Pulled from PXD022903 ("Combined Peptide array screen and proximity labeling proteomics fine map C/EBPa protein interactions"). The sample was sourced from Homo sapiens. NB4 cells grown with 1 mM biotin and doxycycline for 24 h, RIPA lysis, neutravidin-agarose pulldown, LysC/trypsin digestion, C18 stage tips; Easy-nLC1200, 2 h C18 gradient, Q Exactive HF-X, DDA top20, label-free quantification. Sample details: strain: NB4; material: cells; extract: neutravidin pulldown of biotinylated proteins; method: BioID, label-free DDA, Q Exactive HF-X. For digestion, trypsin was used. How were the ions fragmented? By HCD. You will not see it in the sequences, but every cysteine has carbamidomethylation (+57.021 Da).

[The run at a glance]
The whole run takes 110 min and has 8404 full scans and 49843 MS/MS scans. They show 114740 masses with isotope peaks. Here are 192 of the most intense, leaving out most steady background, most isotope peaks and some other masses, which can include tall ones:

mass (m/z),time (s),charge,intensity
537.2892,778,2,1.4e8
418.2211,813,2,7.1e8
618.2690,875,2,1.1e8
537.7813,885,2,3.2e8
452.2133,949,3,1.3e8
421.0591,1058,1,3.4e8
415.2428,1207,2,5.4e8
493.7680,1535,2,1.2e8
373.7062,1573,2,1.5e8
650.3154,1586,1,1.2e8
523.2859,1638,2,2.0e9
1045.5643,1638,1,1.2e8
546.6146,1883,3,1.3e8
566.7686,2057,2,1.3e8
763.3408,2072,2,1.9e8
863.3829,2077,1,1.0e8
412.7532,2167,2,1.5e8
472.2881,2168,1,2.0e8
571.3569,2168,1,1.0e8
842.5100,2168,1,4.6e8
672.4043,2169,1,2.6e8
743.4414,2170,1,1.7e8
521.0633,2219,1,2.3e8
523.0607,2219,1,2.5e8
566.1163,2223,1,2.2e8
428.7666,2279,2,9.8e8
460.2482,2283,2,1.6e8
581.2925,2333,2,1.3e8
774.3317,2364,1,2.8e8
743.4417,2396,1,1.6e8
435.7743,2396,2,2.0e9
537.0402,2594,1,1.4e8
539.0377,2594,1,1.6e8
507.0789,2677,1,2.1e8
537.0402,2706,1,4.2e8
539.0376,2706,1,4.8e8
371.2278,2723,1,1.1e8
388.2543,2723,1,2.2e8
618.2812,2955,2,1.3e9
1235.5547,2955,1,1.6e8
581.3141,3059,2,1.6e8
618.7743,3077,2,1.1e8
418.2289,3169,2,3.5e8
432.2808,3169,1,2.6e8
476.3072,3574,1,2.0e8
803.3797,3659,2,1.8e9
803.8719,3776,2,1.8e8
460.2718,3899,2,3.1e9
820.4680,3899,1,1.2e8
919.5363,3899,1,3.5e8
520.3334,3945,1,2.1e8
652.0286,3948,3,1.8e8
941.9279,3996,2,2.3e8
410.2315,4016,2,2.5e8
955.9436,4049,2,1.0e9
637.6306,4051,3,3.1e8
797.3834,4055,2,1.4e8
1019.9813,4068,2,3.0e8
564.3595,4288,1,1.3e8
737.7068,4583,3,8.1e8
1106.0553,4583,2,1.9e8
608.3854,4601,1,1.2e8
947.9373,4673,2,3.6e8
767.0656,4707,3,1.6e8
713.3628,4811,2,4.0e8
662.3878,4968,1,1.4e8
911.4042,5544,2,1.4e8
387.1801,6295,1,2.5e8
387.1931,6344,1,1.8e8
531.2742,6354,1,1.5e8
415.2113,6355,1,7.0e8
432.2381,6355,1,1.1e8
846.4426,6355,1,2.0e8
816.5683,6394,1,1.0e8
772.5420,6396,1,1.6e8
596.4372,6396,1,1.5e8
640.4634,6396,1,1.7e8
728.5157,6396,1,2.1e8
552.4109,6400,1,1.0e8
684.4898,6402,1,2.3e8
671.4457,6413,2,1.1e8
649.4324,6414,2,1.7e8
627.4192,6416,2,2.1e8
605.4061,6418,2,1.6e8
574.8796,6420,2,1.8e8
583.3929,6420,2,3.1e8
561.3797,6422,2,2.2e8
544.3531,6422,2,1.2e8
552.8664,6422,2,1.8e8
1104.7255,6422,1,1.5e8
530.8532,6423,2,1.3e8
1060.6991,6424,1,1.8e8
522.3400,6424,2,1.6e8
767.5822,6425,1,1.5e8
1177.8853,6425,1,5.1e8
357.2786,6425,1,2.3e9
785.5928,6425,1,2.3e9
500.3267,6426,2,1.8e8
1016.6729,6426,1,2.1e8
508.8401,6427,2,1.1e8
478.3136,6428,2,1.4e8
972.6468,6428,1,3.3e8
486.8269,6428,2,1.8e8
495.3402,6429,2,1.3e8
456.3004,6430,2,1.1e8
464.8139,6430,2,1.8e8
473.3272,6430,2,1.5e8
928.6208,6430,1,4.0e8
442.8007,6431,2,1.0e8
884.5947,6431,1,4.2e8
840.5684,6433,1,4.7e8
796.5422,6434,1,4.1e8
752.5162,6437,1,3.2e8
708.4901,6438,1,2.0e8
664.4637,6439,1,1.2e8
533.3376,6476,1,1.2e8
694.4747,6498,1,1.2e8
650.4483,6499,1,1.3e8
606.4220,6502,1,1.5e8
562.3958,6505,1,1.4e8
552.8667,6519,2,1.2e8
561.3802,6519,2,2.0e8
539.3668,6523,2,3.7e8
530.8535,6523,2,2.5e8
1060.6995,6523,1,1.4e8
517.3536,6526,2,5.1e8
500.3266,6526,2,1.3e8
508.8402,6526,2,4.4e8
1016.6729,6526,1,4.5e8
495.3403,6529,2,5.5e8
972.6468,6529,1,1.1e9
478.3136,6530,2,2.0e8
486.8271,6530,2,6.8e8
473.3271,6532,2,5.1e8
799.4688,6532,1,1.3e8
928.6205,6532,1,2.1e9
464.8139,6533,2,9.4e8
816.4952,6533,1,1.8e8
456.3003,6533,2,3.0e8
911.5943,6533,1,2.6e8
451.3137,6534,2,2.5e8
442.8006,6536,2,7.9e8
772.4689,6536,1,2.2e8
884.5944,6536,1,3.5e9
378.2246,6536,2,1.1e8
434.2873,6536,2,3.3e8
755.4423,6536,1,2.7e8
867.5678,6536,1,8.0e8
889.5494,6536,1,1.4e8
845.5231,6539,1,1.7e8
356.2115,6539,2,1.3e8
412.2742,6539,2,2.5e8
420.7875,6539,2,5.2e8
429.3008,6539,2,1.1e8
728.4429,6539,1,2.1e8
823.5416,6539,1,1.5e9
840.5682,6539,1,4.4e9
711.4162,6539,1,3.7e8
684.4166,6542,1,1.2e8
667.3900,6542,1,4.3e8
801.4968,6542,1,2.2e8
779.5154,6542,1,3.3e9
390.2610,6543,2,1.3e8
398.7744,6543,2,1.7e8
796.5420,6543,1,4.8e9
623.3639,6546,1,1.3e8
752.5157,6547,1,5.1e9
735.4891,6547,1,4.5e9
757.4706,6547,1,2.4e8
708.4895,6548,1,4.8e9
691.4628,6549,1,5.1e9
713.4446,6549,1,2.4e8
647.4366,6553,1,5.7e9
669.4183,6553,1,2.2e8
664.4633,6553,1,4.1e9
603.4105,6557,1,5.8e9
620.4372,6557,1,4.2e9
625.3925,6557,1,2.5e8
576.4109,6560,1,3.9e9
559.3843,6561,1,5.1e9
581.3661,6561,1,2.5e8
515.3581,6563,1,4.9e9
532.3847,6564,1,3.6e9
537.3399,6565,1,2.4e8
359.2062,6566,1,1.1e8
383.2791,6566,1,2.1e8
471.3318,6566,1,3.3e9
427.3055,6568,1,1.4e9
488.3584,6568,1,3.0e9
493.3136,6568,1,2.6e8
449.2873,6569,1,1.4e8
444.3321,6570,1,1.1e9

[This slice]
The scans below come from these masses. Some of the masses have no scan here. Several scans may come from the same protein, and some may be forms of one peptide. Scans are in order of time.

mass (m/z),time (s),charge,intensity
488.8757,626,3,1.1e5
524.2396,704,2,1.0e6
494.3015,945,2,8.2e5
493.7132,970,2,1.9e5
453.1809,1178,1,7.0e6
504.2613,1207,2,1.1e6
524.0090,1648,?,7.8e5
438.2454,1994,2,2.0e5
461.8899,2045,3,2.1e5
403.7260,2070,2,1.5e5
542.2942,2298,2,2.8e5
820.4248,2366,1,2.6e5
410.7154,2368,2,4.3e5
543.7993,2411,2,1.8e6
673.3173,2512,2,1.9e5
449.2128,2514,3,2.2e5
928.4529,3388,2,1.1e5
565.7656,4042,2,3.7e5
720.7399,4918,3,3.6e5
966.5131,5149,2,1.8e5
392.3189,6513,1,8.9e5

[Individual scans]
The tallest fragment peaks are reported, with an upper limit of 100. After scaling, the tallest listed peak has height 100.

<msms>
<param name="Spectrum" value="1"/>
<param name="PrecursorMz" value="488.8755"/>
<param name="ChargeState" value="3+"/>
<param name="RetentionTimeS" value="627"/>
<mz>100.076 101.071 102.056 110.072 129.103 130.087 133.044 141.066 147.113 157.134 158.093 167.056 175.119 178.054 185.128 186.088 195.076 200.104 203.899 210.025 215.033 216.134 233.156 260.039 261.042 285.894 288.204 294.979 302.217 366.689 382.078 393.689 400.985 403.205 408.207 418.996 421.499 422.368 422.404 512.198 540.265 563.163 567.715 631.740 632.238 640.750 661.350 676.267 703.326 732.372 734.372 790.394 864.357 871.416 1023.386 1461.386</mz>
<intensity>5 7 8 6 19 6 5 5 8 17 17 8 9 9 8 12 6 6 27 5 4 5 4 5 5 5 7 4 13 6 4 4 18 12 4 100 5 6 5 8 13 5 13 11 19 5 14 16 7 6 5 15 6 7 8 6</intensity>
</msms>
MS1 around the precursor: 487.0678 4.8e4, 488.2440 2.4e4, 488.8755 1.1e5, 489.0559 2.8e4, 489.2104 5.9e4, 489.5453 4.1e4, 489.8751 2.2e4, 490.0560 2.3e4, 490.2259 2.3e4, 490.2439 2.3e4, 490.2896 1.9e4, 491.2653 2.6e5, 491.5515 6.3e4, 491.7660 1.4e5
Best hit: LAQECCYHNNR 99%
Protein: Integrator complex subunit 7 (INTS7, Q9NVH2)
Assignments:
101.07	immonium Q
102.06	immonium E
110.07	immonium H
133.04	immonium C(cam)
157.13	a2+
158.09	y1-NH3+
175.12	y1+
185.13	b2+
403.21	y3+
512.20	y7++
540.27	y4+
567.72	y8-H2O++
631.74	y9-H2O++
632.24	y9-NH3++
640.75	y9++
676.27	y10++
703.33	y5+
1023.39	y7+

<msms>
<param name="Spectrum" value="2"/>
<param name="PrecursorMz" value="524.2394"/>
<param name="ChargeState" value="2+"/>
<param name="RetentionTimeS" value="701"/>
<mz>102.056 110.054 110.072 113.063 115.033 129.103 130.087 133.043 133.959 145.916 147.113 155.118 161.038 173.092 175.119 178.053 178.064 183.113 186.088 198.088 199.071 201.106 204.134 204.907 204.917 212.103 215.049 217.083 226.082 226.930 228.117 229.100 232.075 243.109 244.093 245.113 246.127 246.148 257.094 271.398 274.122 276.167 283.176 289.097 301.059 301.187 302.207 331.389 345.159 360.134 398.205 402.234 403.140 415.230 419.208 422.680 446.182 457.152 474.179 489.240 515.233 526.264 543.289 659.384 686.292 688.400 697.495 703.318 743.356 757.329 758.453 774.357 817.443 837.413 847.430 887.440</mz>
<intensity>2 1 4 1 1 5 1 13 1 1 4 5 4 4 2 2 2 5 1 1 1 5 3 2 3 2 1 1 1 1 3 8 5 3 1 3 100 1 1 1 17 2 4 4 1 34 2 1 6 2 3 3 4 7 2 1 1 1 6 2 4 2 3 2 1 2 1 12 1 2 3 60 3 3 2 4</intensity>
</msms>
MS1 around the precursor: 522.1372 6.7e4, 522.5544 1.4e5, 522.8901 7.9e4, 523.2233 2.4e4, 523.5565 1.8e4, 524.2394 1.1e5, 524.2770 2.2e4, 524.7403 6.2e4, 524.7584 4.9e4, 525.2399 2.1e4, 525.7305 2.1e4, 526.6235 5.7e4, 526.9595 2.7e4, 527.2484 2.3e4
Best hit: CIACQNPGK 99%
Protein: E3 SUMO-protein ligase RanBP2 (RANBP2, P49792)
Assignments:
129.10	y1-H2O+
130.09	y1-NH3+
133.04	a1+
147.11	y1+
204.13	y2+
212.10	int(NP)
232.08	int(AC)
243.11	int(QN)
246.13	a2+
274.12	b2+
283.18	y3-H2O+
289.10	int(CQ)
301.19	y3+
345.16	b3+
360.13	int(ACQ)
398.21	y4-NH3+
403.14	int(CQN)
415.23	y4+
474.18	int(ACQN)
515.23	precursor-H2O++
526.26	y5-NH3+
543.29	y5+
686.29	y6-NH3+
703.32	y6+
757.33	y7-NH3+
774.36	y7+
887.44	y8+

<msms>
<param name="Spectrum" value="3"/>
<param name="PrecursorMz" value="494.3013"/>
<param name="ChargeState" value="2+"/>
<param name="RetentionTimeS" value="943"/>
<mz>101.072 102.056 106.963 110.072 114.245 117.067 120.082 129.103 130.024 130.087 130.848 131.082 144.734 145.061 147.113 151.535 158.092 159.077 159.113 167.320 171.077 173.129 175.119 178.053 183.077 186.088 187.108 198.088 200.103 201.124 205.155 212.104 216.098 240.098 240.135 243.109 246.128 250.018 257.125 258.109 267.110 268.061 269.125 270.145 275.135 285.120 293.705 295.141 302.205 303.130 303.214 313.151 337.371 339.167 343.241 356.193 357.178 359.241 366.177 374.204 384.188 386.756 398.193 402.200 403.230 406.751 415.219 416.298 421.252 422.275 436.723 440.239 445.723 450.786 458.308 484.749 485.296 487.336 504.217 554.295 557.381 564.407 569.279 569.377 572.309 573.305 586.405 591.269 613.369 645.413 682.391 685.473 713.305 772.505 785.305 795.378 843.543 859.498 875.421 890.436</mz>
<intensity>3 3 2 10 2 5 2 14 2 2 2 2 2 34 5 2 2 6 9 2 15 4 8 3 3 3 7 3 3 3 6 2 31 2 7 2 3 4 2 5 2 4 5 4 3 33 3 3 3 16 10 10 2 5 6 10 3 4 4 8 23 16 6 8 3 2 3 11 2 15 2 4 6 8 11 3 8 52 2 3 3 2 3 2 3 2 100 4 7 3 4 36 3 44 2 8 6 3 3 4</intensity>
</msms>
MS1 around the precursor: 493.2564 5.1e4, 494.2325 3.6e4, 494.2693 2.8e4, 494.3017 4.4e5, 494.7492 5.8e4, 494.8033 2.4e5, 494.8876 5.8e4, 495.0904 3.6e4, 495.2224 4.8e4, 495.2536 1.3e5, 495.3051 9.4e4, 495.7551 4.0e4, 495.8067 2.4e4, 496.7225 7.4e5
Best hit: SGASVVAIRK 99%
Protein: Heterochromatin protein 1-binding protein 3 (HP1BP3, Q5SSJ5)
Assignments:
117.07	a2+
129.10	y1-H2O+
130.09	y1-NH3+
131.08	int(AS-CO)
145.06	b2+
147.11	y1+
159.08	int(AS)
159.11	int(SV-CO)
187.11	int(SV)
198.09	b3-H2O+
216.10	b3+
275.14	a4+
285.12	b4-H2O+
293.71	y5++
303.13	b4+
303.21	y2+
343.24	y6++
374.20	a5+
384.19	b5-H2O+
386.76	y7++
402.20	b5+
416.30	y3+
421.25	b9++
422.28	y8++
450.79	y9++
485.30	precursor-H2O++
487.34	y4+
554.30	b7-H2O+
569.38	y5-NH3+
572.31	b7+
586.41	y5+
685.47	y6+
772.51	y7+
843.54	y8+

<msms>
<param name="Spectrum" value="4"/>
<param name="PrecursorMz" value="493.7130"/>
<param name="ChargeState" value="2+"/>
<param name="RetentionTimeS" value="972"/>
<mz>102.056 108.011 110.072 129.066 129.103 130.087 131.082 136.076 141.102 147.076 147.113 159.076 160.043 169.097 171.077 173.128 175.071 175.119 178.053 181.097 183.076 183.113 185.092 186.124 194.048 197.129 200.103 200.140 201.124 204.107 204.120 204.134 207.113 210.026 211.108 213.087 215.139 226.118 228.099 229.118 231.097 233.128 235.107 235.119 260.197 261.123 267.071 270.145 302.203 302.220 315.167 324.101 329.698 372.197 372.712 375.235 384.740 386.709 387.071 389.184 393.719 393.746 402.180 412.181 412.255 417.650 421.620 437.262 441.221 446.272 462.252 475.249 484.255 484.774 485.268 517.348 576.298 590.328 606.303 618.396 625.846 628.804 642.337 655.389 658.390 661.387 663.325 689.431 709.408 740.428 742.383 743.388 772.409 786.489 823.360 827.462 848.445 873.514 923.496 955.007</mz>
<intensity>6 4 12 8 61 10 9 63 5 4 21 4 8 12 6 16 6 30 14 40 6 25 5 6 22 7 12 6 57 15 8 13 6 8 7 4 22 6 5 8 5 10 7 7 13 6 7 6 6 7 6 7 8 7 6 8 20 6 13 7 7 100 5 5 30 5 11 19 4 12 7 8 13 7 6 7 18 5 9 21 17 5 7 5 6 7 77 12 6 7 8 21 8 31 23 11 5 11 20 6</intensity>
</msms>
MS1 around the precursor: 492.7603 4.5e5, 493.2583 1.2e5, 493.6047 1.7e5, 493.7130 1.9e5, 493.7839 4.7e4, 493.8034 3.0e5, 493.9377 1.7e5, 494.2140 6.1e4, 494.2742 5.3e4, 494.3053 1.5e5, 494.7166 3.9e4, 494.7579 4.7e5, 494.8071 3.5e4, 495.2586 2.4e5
Best hit: YCGCAISR 99%
Protein: Zinc finger BED domain-containing protein 4 (ZBED4, O75132)
Assignments:
136.08	immonium Y
175.12	y1+
324.10	b2+
375.24	y3+
412.18	y7++
446.27	y4+
606.30	y5+
663.33	y6+
823.36	y7+

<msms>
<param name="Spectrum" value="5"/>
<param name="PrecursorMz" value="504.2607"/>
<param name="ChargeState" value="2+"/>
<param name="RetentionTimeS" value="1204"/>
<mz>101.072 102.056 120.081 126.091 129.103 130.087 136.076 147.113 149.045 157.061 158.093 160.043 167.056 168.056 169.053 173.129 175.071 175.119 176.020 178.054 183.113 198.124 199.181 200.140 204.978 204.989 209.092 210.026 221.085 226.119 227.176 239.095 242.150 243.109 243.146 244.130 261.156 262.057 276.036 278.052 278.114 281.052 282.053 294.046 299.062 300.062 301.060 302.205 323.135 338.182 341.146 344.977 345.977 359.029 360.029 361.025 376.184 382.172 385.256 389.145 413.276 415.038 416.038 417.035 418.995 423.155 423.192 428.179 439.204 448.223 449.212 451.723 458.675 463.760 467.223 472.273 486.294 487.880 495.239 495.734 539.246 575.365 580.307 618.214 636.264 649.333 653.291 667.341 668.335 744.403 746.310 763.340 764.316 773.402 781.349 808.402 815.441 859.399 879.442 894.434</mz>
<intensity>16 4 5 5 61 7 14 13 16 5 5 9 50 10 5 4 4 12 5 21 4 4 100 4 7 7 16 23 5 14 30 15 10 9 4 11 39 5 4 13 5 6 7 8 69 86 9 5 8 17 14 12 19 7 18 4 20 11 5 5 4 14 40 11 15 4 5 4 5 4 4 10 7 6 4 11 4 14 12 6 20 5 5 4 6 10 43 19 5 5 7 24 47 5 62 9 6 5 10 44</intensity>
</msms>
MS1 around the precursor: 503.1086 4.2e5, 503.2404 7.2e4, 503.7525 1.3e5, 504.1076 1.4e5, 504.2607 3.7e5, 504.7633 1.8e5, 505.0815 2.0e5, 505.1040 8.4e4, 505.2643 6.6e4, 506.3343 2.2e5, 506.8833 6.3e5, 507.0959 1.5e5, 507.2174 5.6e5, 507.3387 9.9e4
Best hit: ILQNYDNK 99%
Protein: E3 SUMO-protein ligase RanBP2 (RANBP2, P49792) (or a close relative)
Assignments:
101.07	immonium Q
129.10	y1-H2O+
130.09	y1-NH3+
136.08	immonium Y
147.11	y1+
199.18	a2+
227.18	b2+
243.15	y2-H2O+
244.13	y2-NH3+
261.16	y2+
376.18	y3+
382.17	y6-H2O++
439.20	y7-NH3++
539.25	y4+
636.26	y5-NH3+
653.29	y5+
763.34	y6-H2O+
764.32	y6-NH3+
781.35	y6+
894.43	y7+

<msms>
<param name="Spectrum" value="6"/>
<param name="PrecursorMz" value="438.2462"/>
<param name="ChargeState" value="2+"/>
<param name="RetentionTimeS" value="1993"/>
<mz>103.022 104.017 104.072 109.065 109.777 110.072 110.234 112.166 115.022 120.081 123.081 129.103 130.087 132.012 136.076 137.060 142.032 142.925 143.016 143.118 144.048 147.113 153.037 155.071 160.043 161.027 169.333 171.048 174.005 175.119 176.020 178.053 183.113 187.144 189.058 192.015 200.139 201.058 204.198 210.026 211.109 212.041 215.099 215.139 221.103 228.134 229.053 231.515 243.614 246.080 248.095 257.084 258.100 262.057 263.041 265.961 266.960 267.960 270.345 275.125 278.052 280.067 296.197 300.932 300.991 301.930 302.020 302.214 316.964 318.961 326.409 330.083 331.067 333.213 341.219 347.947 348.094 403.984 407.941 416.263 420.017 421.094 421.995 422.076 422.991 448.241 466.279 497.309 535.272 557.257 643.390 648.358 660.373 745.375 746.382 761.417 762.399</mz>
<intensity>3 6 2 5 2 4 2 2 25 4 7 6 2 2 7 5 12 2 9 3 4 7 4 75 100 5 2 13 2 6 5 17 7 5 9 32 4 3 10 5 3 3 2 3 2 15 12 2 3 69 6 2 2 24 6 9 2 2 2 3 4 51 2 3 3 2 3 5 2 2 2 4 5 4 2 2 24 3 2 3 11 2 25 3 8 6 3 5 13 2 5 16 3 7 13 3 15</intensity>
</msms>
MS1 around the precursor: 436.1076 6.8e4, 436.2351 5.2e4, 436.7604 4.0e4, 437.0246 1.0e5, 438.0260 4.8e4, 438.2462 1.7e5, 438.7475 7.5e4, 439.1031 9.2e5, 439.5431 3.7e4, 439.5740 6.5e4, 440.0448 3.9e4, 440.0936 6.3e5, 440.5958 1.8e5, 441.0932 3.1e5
Best hit: LNISDSVK 90%
Protein: Zinc finger protein 518A (ZNF518A, Q6AHZ1)
Assignments:
129.10	y1-H2O+
130.09	y1-NH3+
147.11	y1+
200.14	a2+
211.11	b2-NH3+
228.13	b2+
333.21	y3+
341.22	b3+
448.24	y4+
535.27	y5+
648.36	y6+
745.38	y7-NH3+
762.40	y7+

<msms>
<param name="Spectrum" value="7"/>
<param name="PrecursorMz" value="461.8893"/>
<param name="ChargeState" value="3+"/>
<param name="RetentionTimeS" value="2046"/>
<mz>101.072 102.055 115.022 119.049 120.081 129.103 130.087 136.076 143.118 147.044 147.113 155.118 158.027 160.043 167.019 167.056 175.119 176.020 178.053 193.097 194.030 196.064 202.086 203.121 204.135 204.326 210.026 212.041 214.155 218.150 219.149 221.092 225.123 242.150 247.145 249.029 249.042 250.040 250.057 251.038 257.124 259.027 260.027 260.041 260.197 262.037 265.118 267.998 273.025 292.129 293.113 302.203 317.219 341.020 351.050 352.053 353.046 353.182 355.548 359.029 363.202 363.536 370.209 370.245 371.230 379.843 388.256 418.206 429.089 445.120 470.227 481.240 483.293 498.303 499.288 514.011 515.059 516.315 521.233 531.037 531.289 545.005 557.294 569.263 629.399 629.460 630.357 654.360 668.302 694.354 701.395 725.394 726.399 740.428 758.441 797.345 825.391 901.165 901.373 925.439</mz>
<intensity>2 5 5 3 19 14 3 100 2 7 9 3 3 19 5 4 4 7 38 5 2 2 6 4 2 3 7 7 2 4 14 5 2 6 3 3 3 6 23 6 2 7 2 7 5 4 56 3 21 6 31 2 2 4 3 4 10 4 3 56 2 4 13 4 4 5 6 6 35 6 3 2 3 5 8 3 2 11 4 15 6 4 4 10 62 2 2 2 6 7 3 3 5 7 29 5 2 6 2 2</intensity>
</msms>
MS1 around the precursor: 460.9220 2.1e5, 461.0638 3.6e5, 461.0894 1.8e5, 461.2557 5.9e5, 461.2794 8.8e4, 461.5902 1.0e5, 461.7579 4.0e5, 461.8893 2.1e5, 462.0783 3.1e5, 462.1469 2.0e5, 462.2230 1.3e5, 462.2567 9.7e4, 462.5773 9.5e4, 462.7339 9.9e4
Best hit: FVPDKEFSGSDR 90%
Protein: SNW domain-containing protein 1 (SNW1, Q13573)
Assignments:
102.06	immonium E
120.08	immonium F
175.12	y1+
219.15	a2+
247.15	b2+
379.84	y10+++
521.23	y5+
569.26	y10++
668.30	y6+
797.35	y7+
925.44	y8+

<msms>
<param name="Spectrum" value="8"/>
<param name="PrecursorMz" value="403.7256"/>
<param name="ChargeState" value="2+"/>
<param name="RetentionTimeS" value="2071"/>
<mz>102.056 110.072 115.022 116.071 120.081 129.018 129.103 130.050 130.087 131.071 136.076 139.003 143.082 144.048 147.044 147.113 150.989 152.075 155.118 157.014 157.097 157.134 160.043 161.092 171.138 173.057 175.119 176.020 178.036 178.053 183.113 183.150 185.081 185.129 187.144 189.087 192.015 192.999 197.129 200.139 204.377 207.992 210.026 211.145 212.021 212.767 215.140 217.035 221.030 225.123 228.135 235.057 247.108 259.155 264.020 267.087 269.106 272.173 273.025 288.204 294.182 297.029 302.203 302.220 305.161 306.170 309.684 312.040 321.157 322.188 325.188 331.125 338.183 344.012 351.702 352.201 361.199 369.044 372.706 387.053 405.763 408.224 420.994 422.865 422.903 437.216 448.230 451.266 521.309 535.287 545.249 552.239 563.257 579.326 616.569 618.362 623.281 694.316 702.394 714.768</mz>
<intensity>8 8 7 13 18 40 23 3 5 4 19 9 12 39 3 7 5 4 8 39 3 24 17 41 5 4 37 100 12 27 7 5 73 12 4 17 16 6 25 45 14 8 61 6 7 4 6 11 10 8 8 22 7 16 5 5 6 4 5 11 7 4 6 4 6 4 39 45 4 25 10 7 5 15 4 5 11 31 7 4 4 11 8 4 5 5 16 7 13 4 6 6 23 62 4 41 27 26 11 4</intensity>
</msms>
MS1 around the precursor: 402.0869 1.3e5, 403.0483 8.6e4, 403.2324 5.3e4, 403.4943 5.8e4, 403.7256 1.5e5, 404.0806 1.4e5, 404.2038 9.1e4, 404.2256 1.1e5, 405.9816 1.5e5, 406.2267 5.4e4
Best hit: TSPLNFK 90%
Protein: Tyrosine-protein kinase BTK (BTK, Q06187)
Assignments:
120.08	immonium F
129.10	y1-H2O+
130.09	y1-NH3+
147.11	y1+
161.09	a2+
189.09	b2+
294.18	y2+
309.68	y5++
408.22	y3+
521.31	y4+
618.36	y5+
Likely co-fragmented peptide: LAADDFR, 2+, precursor 404.20. Ions: y1+ 175.12, b2+ 185.13, y2+ 322.19, y3+ 437.22, y4+ 552.24, y5+ 623.28, y6+ 694.32

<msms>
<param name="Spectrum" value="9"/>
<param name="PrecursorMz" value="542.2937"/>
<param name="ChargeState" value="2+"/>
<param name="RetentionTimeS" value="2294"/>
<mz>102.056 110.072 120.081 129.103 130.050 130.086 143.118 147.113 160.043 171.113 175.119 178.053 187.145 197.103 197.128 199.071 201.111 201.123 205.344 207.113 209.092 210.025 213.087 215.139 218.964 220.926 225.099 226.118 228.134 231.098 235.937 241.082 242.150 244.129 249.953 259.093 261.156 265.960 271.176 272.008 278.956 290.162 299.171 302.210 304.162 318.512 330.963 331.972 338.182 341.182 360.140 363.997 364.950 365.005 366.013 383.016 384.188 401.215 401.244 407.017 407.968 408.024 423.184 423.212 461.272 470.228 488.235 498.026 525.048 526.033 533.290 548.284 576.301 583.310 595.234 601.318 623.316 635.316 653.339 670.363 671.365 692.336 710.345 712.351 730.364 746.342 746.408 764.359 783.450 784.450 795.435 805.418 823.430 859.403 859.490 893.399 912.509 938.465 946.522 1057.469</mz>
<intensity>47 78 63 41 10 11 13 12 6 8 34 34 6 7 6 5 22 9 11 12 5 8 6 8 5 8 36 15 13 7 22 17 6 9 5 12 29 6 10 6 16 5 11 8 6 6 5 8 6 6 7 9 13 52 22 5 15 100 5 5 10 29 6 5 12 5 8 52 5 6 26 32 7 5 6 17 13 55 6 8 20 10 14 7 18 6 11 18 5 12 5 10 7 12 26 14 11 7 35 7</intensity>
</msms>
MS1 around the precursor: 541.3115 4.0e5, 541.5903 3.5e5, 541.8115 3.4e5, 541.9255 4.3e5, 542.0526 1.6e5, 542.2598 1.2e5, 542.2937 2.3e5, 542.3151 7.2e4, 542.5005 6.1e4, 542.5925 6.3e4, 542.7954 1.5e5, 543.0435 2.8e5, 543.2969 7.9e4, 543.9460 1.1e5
Best hit: HSLGLDSLNK 99%
Protein: Mastermind-like protein 1 (MAML1, Q92585)
Assignments:
110.07	immonium H
129.10	y1-H2O+
130.09	y1-NH3+
147.11	y1+
197.10	a2+
225.10	b2+
244.13	y2-NH3+
261.16	y2+
338.18	b3+
461.27	y4+
533.29	precursor-H2O++
576.30	y5+
623.32	b6+
692.34	b7-H2O+
710.35	b7+
746.41	y7+
795.44	a8+
805.42	b8-H2O+
823.43	b8+
859.49	y8+
946.52	y9+
Likely co-fragmented peptide: GLGAIQPGVNR, 2+, precursor 541.31. Ions: b2+ 171.11, y1+ 175.12, b3+ 228.13, b4+ 299.17, y6+ 670.36, y7+ 783.45

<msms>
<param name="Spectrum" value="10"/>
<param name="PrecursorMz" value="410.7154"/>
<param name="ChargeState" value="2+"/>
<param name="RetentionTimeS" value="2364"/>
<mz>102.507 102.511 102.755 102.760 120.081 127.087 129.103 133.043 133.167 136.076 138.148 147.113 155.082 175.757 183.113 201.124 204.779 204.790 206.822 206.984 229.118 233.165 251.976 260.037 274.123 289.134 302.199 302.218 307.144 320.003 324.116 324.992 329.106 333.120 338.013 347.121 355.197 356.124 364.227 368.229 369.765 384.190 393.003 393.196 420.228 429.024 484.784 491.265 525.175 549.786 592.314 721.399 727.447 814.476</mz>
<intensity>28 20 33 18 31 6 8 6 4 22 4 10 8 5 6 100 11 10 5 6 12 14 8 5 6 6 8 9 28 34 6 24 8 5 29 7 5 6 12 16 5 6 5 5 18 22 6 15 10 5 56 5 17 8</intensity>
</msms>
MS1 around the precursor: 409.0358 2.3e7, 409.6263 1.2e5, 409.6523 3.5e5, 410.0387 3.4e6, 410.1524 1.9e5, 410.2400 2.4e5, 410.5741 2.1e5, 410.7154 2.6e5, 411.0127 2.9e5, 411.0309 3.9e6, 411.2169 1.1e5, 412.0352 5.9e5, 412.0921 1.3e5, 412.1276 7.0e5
Best hit: DLTALCK 90%
Protein: Lysine-specific histone demethylase 1A (KDM1A, O60341)
Assignments:
129.10	y1-H2O+
133.04	immonium C(cam)
147.11	y1+
201.12	a2+
229.12	b2+
289.13	y2-H2O+
307.14	y2+
420.23	y3+
491.27	y4+
592.31	y5+

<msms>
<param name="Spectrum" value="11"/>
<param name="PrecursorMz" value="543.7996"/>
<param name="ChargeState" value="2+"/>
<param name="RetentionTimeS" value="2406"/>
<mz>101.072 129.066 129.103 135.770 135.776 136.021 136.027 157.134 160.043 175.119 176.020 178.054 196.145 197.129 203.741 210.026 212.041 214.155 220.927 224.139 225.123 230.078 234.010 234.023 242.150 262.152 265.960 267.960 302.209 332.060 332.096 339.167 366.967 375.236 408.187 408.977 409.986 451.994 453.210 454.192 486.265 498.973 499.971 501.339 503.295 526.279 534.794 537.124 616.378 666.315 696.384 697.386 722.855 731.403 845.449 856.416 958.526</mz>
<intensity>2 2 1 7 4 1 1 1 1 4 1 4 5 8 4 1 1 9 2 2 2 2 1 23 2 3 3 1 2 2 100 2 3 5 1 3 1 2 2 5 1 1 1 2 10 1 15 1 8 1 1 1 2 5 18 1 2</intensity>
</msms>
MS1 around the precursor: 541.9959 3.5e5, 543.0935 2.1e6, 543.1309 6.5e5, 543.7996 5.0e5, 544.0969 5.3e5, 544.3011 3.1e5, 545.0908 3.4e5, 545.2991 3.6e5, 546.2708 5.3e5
Best hit: QINDIQLSR 99%
Protein: Eukaryotic translation initiation factor 3 subunit I (EIF3I, Q13347)
Assignments:
101.07	a1+
175.12	y1+
214.16	a2+
224.14	b2-H2O+
225.12	b2-NH3+
242.15	b2+
262.15	y2+
339.17	b3-NH3+
375.24	y3+
453.21	b4-H2O+
454.19	b4-NH3+
486.27	y4-NH3+
503.30	y4+
534.79	precursor-H2O++
616.38	y5+
731.40	y6+
845.45	y7+
958.53	y8+

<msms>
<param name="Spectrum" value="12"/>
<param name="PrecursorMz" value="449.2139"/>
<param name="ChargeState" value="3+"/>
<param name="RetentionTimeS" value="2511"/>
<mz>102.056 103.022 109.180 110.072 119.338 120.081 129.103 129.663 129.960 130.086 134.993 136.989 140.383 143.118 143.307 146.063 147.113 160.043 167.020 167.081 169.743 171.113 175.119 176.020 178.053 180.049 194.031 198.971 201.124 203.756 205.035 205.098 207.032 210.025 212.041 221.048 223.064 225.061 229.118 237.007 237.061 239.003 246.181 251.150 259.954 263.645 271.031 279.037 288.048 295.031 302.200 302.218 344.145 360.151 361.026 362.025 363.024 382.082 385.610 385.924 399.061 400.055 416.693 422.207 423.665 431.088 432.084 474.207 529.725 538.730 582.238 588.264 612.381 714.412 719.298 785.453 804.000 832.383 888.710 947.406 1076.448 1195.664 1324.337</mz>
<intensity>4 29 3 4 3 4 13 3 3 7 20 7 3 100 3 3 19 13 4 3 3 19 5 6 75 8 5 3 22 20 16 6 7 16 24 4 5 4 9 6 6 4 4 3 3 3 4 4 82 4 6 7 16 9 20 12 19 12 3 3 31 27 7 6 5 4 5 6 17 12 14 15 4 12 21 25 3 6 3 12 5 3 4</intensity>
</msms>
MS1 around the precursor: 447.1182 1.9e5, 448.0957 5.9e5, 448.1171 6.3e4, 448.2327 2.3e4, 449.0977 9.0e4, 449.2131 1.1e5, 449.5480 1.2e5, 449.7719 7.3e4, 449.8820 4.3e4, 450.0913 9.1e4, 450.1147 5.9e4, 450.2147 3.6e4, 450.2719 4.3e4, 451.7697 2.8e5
Best hit: GIVEDIHCGSMK 99%
Protein: SWI/SNF-related matrix-associated actin-dependent regulator of chromatin subfamily A member 2 (SMARCA2, P51531)
Assignments:
102.06	immonium E
110.07	immonium H
129.10	y1-H2O+
130.09	y1-NH3+
143.12	a2+
147.11	y1+
171.11	b2+
344.15	int(VED)
360.15	y6++
416.69	y7++
422.21	y4+
474.21	y8++
529.73	y9-H2O++
538.73	y9++
582.24	y5+
588.26	y10++
719.30	y6+
832.38	y7+
947.41	y8+
1076.45	y9+

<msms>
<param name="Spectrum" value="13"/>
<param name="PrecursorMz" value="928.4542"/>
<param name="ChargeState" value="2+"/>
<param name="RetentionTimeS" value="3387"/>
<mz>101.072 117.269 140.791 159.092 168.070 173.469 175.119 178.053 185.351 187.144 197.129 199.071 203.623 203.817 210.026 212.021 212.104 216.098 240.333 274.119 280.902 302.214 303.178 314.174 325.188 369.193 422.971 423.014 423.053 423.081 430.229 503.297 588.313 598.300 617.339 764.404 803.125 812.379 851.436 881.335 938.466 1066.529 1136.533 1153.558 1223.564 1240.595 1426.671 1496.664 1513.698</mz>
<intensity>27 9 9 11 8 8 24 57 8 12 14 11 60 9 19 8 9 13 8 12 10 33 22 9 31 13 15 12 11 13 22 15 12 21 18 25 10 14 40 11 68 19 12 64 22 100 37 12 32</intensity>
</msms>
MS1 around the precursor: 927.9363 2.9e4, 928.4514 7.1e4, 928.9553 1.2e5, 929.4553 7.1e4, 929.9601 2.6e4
Best hit: LTQSWSSQSSFNSLQR 99%
Protein: Protein C-ets-1 (ETS1, P14921)
Assignments:
101.07	immonium Q
159.09	immonium W
175.12	y1+
187.14	a2+
197.13	b2-H2O+
216.10	int(QS)
274.12	int(SW)
303.18	y2+
325.19	b3-H2O+
430.23	b4+
503.30	y4+
598.30	b5-H2O+
617.34	y5+
764.40	y6+
812.38	y14-H2O++
851.44	y7+
938.47	y8+
1066.53	y9+
1136.53	y10-NH3+
1153.56	y10+
1223.56	y11-NH3+
1240.60	y11+
1426.67	y12+
1496.66	y13-NH3+
1513.70	y13+

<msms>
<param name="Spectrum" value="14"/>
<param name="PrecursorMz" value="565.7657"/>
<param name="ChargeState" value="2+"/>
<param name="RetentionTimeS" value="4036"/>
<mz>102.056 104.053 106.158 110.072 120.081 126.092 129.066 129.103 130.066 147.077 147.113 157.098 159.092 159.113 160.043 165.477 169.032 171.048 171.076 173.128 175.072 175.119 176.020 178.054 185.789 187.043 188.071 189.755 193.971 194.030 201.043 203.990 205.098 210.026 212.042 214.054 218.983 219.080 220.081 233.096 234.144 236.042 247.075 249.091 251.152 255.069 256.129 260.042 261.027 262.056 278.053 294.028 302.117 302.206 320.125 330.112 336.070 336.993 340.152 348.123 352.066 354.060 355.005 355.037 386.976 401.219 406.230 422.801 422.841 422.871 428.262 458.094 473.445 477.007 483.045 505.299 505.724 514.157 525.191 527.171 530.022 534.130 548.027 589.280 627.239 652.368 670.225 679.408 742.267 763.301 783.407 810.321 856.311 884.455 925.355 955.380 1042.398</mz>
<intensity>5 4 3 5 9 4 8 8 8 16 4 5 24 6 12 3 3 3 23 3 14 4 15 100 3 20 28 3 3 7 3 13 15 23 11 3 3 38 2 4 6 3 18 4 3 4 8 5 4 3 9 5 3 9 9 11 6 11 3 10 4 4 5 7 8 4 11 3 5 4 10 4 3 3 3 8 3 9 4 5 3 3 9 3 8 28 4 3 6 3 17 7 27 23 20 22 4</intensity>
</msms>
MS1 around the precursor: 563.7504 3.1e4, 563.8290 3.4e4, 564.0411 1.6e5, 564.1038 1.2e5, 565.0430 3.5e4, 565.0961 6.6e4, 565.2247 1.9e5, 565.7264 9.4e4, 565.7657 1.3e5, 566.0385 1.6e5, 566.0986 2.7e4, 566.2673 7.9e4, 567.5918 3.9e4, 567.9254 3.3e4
Best hit: DMTMFVTASK 99%
Protein: Eukaryotic translation initiation factor 3 subunit I (EIF3I, Q13347)
Assignments:
104.05	immonium M
120.08	immonium F
129.10	y1-H2O+
147.11	y1+
219.08	a2+
234.14	y2+
247.08	b2+
320.13	a3+
330.11	b3-H2O+
348.12	b3+
406.23	y4+
505.30	y5+
652.37	y6+
783.41	y7+
884.46	y8+

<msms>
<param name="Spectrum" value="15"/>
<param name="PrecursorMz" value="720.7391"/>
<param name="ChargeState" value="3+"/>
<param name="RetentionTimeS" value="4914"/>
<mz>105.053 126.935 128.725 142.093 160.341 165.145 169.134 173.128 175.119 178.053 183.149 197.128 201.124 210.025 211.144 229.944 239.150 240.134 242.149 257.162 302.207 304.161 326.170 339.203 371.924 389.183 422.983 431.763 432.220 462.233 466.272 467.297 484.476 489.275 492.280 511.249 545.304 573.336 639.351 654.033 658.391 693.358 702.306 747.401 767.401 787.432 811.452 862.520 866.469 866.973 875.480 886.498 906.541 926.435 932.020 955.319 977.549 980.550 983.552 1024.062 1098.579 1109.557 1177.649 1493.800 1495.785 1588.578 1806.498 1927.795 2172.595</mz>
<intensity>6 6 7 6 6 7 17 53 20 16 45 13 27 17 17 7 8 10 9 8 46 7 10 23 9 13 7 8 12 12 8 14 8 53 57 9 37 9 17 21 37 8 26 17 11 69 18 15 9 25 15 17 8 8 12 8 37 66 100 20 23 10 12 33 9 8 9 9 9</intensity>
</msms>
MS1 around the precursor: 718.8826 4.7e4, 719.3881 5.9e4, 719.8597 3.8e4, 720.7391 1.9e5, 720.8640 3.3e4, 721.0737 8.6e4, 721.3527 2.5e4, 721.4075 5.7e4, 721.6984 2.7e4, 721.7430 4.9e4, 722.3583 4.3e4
Best hit: ISPIQKPQGLDPVEILQER 99%
Protein: SWI/SNF-related matrix-associated actin-dependent regulator of chromatin subfamily A member 2 (SMARCA2, P51531)
Assignments:
169.13	int(PV-CO)
173.13	a2+
175.12	y1+
183.15	int(PI-CO)
197.13	int(PV)
201.12	b2+
211.14	int(PI)
242.15	int(IQ)
257.16	int(QK)
304.16	y2+
326.17	int(LDP)
339.20	int(PIQ)
432.22	y3+
466.27	b9-H2O++
467.30	int(PIQK)
492.28	y8++
511.25	int(PQGLD)
545.30	y4+
654.03	y17+++
658.39	y5+
747.40	y13++
787.43	y6+
811.45	y14++
866.47	y15-H2O++
866.97	y15-NH3++
875.48	y15++
886.50	y7+
932.02	y16++
980.55	y17++
983.55	y8+
1024.06	y18++
1098.58	y9+
1177.65	b11+
1493.80	y13+

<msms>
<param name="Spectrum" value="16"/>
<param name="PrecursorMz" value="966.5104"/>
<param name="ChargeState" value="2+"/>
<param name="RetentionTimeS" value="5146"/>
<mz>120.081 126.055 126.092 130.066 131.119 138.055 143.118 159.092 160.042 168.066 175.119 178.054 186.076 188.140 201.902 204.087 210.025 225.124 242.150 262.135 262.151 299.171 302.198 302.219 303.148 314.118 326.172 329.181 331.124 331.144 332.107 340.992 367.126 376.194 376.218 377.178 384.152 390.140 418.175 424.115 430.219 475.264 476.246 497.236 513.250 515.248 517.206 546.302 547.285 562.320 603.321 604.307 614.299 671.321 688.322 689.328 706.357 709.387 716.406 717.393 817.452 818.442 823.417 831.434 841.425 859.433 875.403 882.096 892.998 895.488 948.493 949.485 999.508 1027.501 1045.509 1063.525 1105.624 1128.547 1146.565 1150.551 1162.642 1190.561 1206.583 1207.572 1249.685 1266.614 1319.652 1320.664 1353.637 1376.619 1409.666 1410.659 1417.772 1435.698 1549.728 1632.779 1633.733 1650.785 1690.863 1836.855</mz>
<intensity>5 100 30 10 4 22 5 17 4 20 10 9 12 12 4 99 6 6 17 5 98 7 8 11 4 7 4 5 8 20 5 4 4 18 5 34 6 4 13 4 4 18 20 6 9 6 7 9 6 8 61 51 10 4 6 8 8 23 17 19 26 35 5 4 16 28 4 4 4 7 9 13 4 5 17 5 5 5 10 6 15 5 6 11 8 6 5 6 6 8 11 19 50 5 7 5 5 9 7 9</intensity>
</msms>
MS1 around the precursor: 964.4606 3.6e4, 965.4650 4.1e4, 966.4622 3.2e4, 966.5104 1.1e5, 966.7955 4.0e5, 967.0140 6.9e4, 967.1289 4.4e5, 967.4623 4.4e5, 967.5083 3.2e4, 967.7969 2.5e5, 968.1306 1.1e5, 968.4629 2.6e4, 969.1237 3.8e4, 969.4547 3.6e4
Best hit: IQGSEPASGPLSVFTSLNK 90%
Protein: Isoform 2 of Nuclear receptor subfamily 2 group C member 2 (NR2C2, P49116-2)
Assignments:
120.08	immonium F
225.12	b2-NH3+
242.15	b2+
299.17	b3+
497.24	b5-H2O+
515.25	b5+
562.32	y5+
709.39	y6+
895.49	y8+
1105.62	y10+
1162.64	y11+
1249.69	y12+
1417.77	y14+
1690.86	y17+

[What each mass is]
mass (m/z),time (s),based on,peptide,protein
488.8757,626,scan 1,LAQECCYHNNR,INTS7
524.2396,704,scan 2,CIACQNPGK,RANBP2
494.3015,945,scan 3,SGASVVAIRK,HP1BP3
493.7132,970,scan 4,YCGCAISR,ZBED4
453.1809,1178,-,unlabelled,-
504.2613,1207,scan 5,ILQNYDNK,RANBP2 (or a close relative)
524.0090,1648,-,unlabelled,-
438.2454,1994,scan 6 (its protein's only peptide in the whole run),LNISDSVK,ZNF518A (rests on one peptide)
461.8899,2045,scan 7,FVPDKEFSGSDR,SNW1
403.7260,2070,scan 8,TSPLNFK,BTK
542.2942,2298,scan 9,HSLGLDSLNK,MAML1
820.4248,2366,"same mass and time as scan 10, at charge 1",DLTALCK,KDM1A
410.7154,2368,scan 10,DLTALCK,KDM1A
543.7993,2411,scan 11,QINDIQLSR,EIF3I
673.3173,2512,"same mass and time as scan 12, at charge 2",GIVEDIHCGSMK,SMARCA2
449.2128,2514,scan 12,GIVEDIHCGSMK,SMARCA2
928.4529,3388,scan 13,LTQSWSSQSSFNSLQR,ETS1
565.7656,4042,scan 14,DMTMFVTASK,EIF3I
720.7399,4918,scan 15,ISPIQKPQGLDPVEILQER,SMARCA2
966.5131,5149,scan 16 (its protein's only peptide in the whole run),IQGSEPASGPLSVFTSLNK,NR2C2 (rests on one peptide)
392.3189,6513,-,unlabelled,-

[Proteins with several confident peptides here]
- Scans 2 and 5: 2 peptides of E3 SUMO-protein ligase RanBP2 (RANBP2, P49792). These scans cover residues 1626-1634 and 2359-2366 of its 3224 residues. 1 of the peptides could also come from a close relative.
- Scans 11 and 14: 2 peptides of Eukaryotic translation initiation factor 3 subunit I (EIF3I, Q13347). These scans cover residues 190-208 of its 325 residues.
- Scans 12 and 15: 2 peptides of SWI/SNF-related matrix-associated actin-dependent regulator of chromatin subfamily A member 2 (SMARCA2, P51531). These scans cover residues 84-95 and 328-346 of its 1590 residues.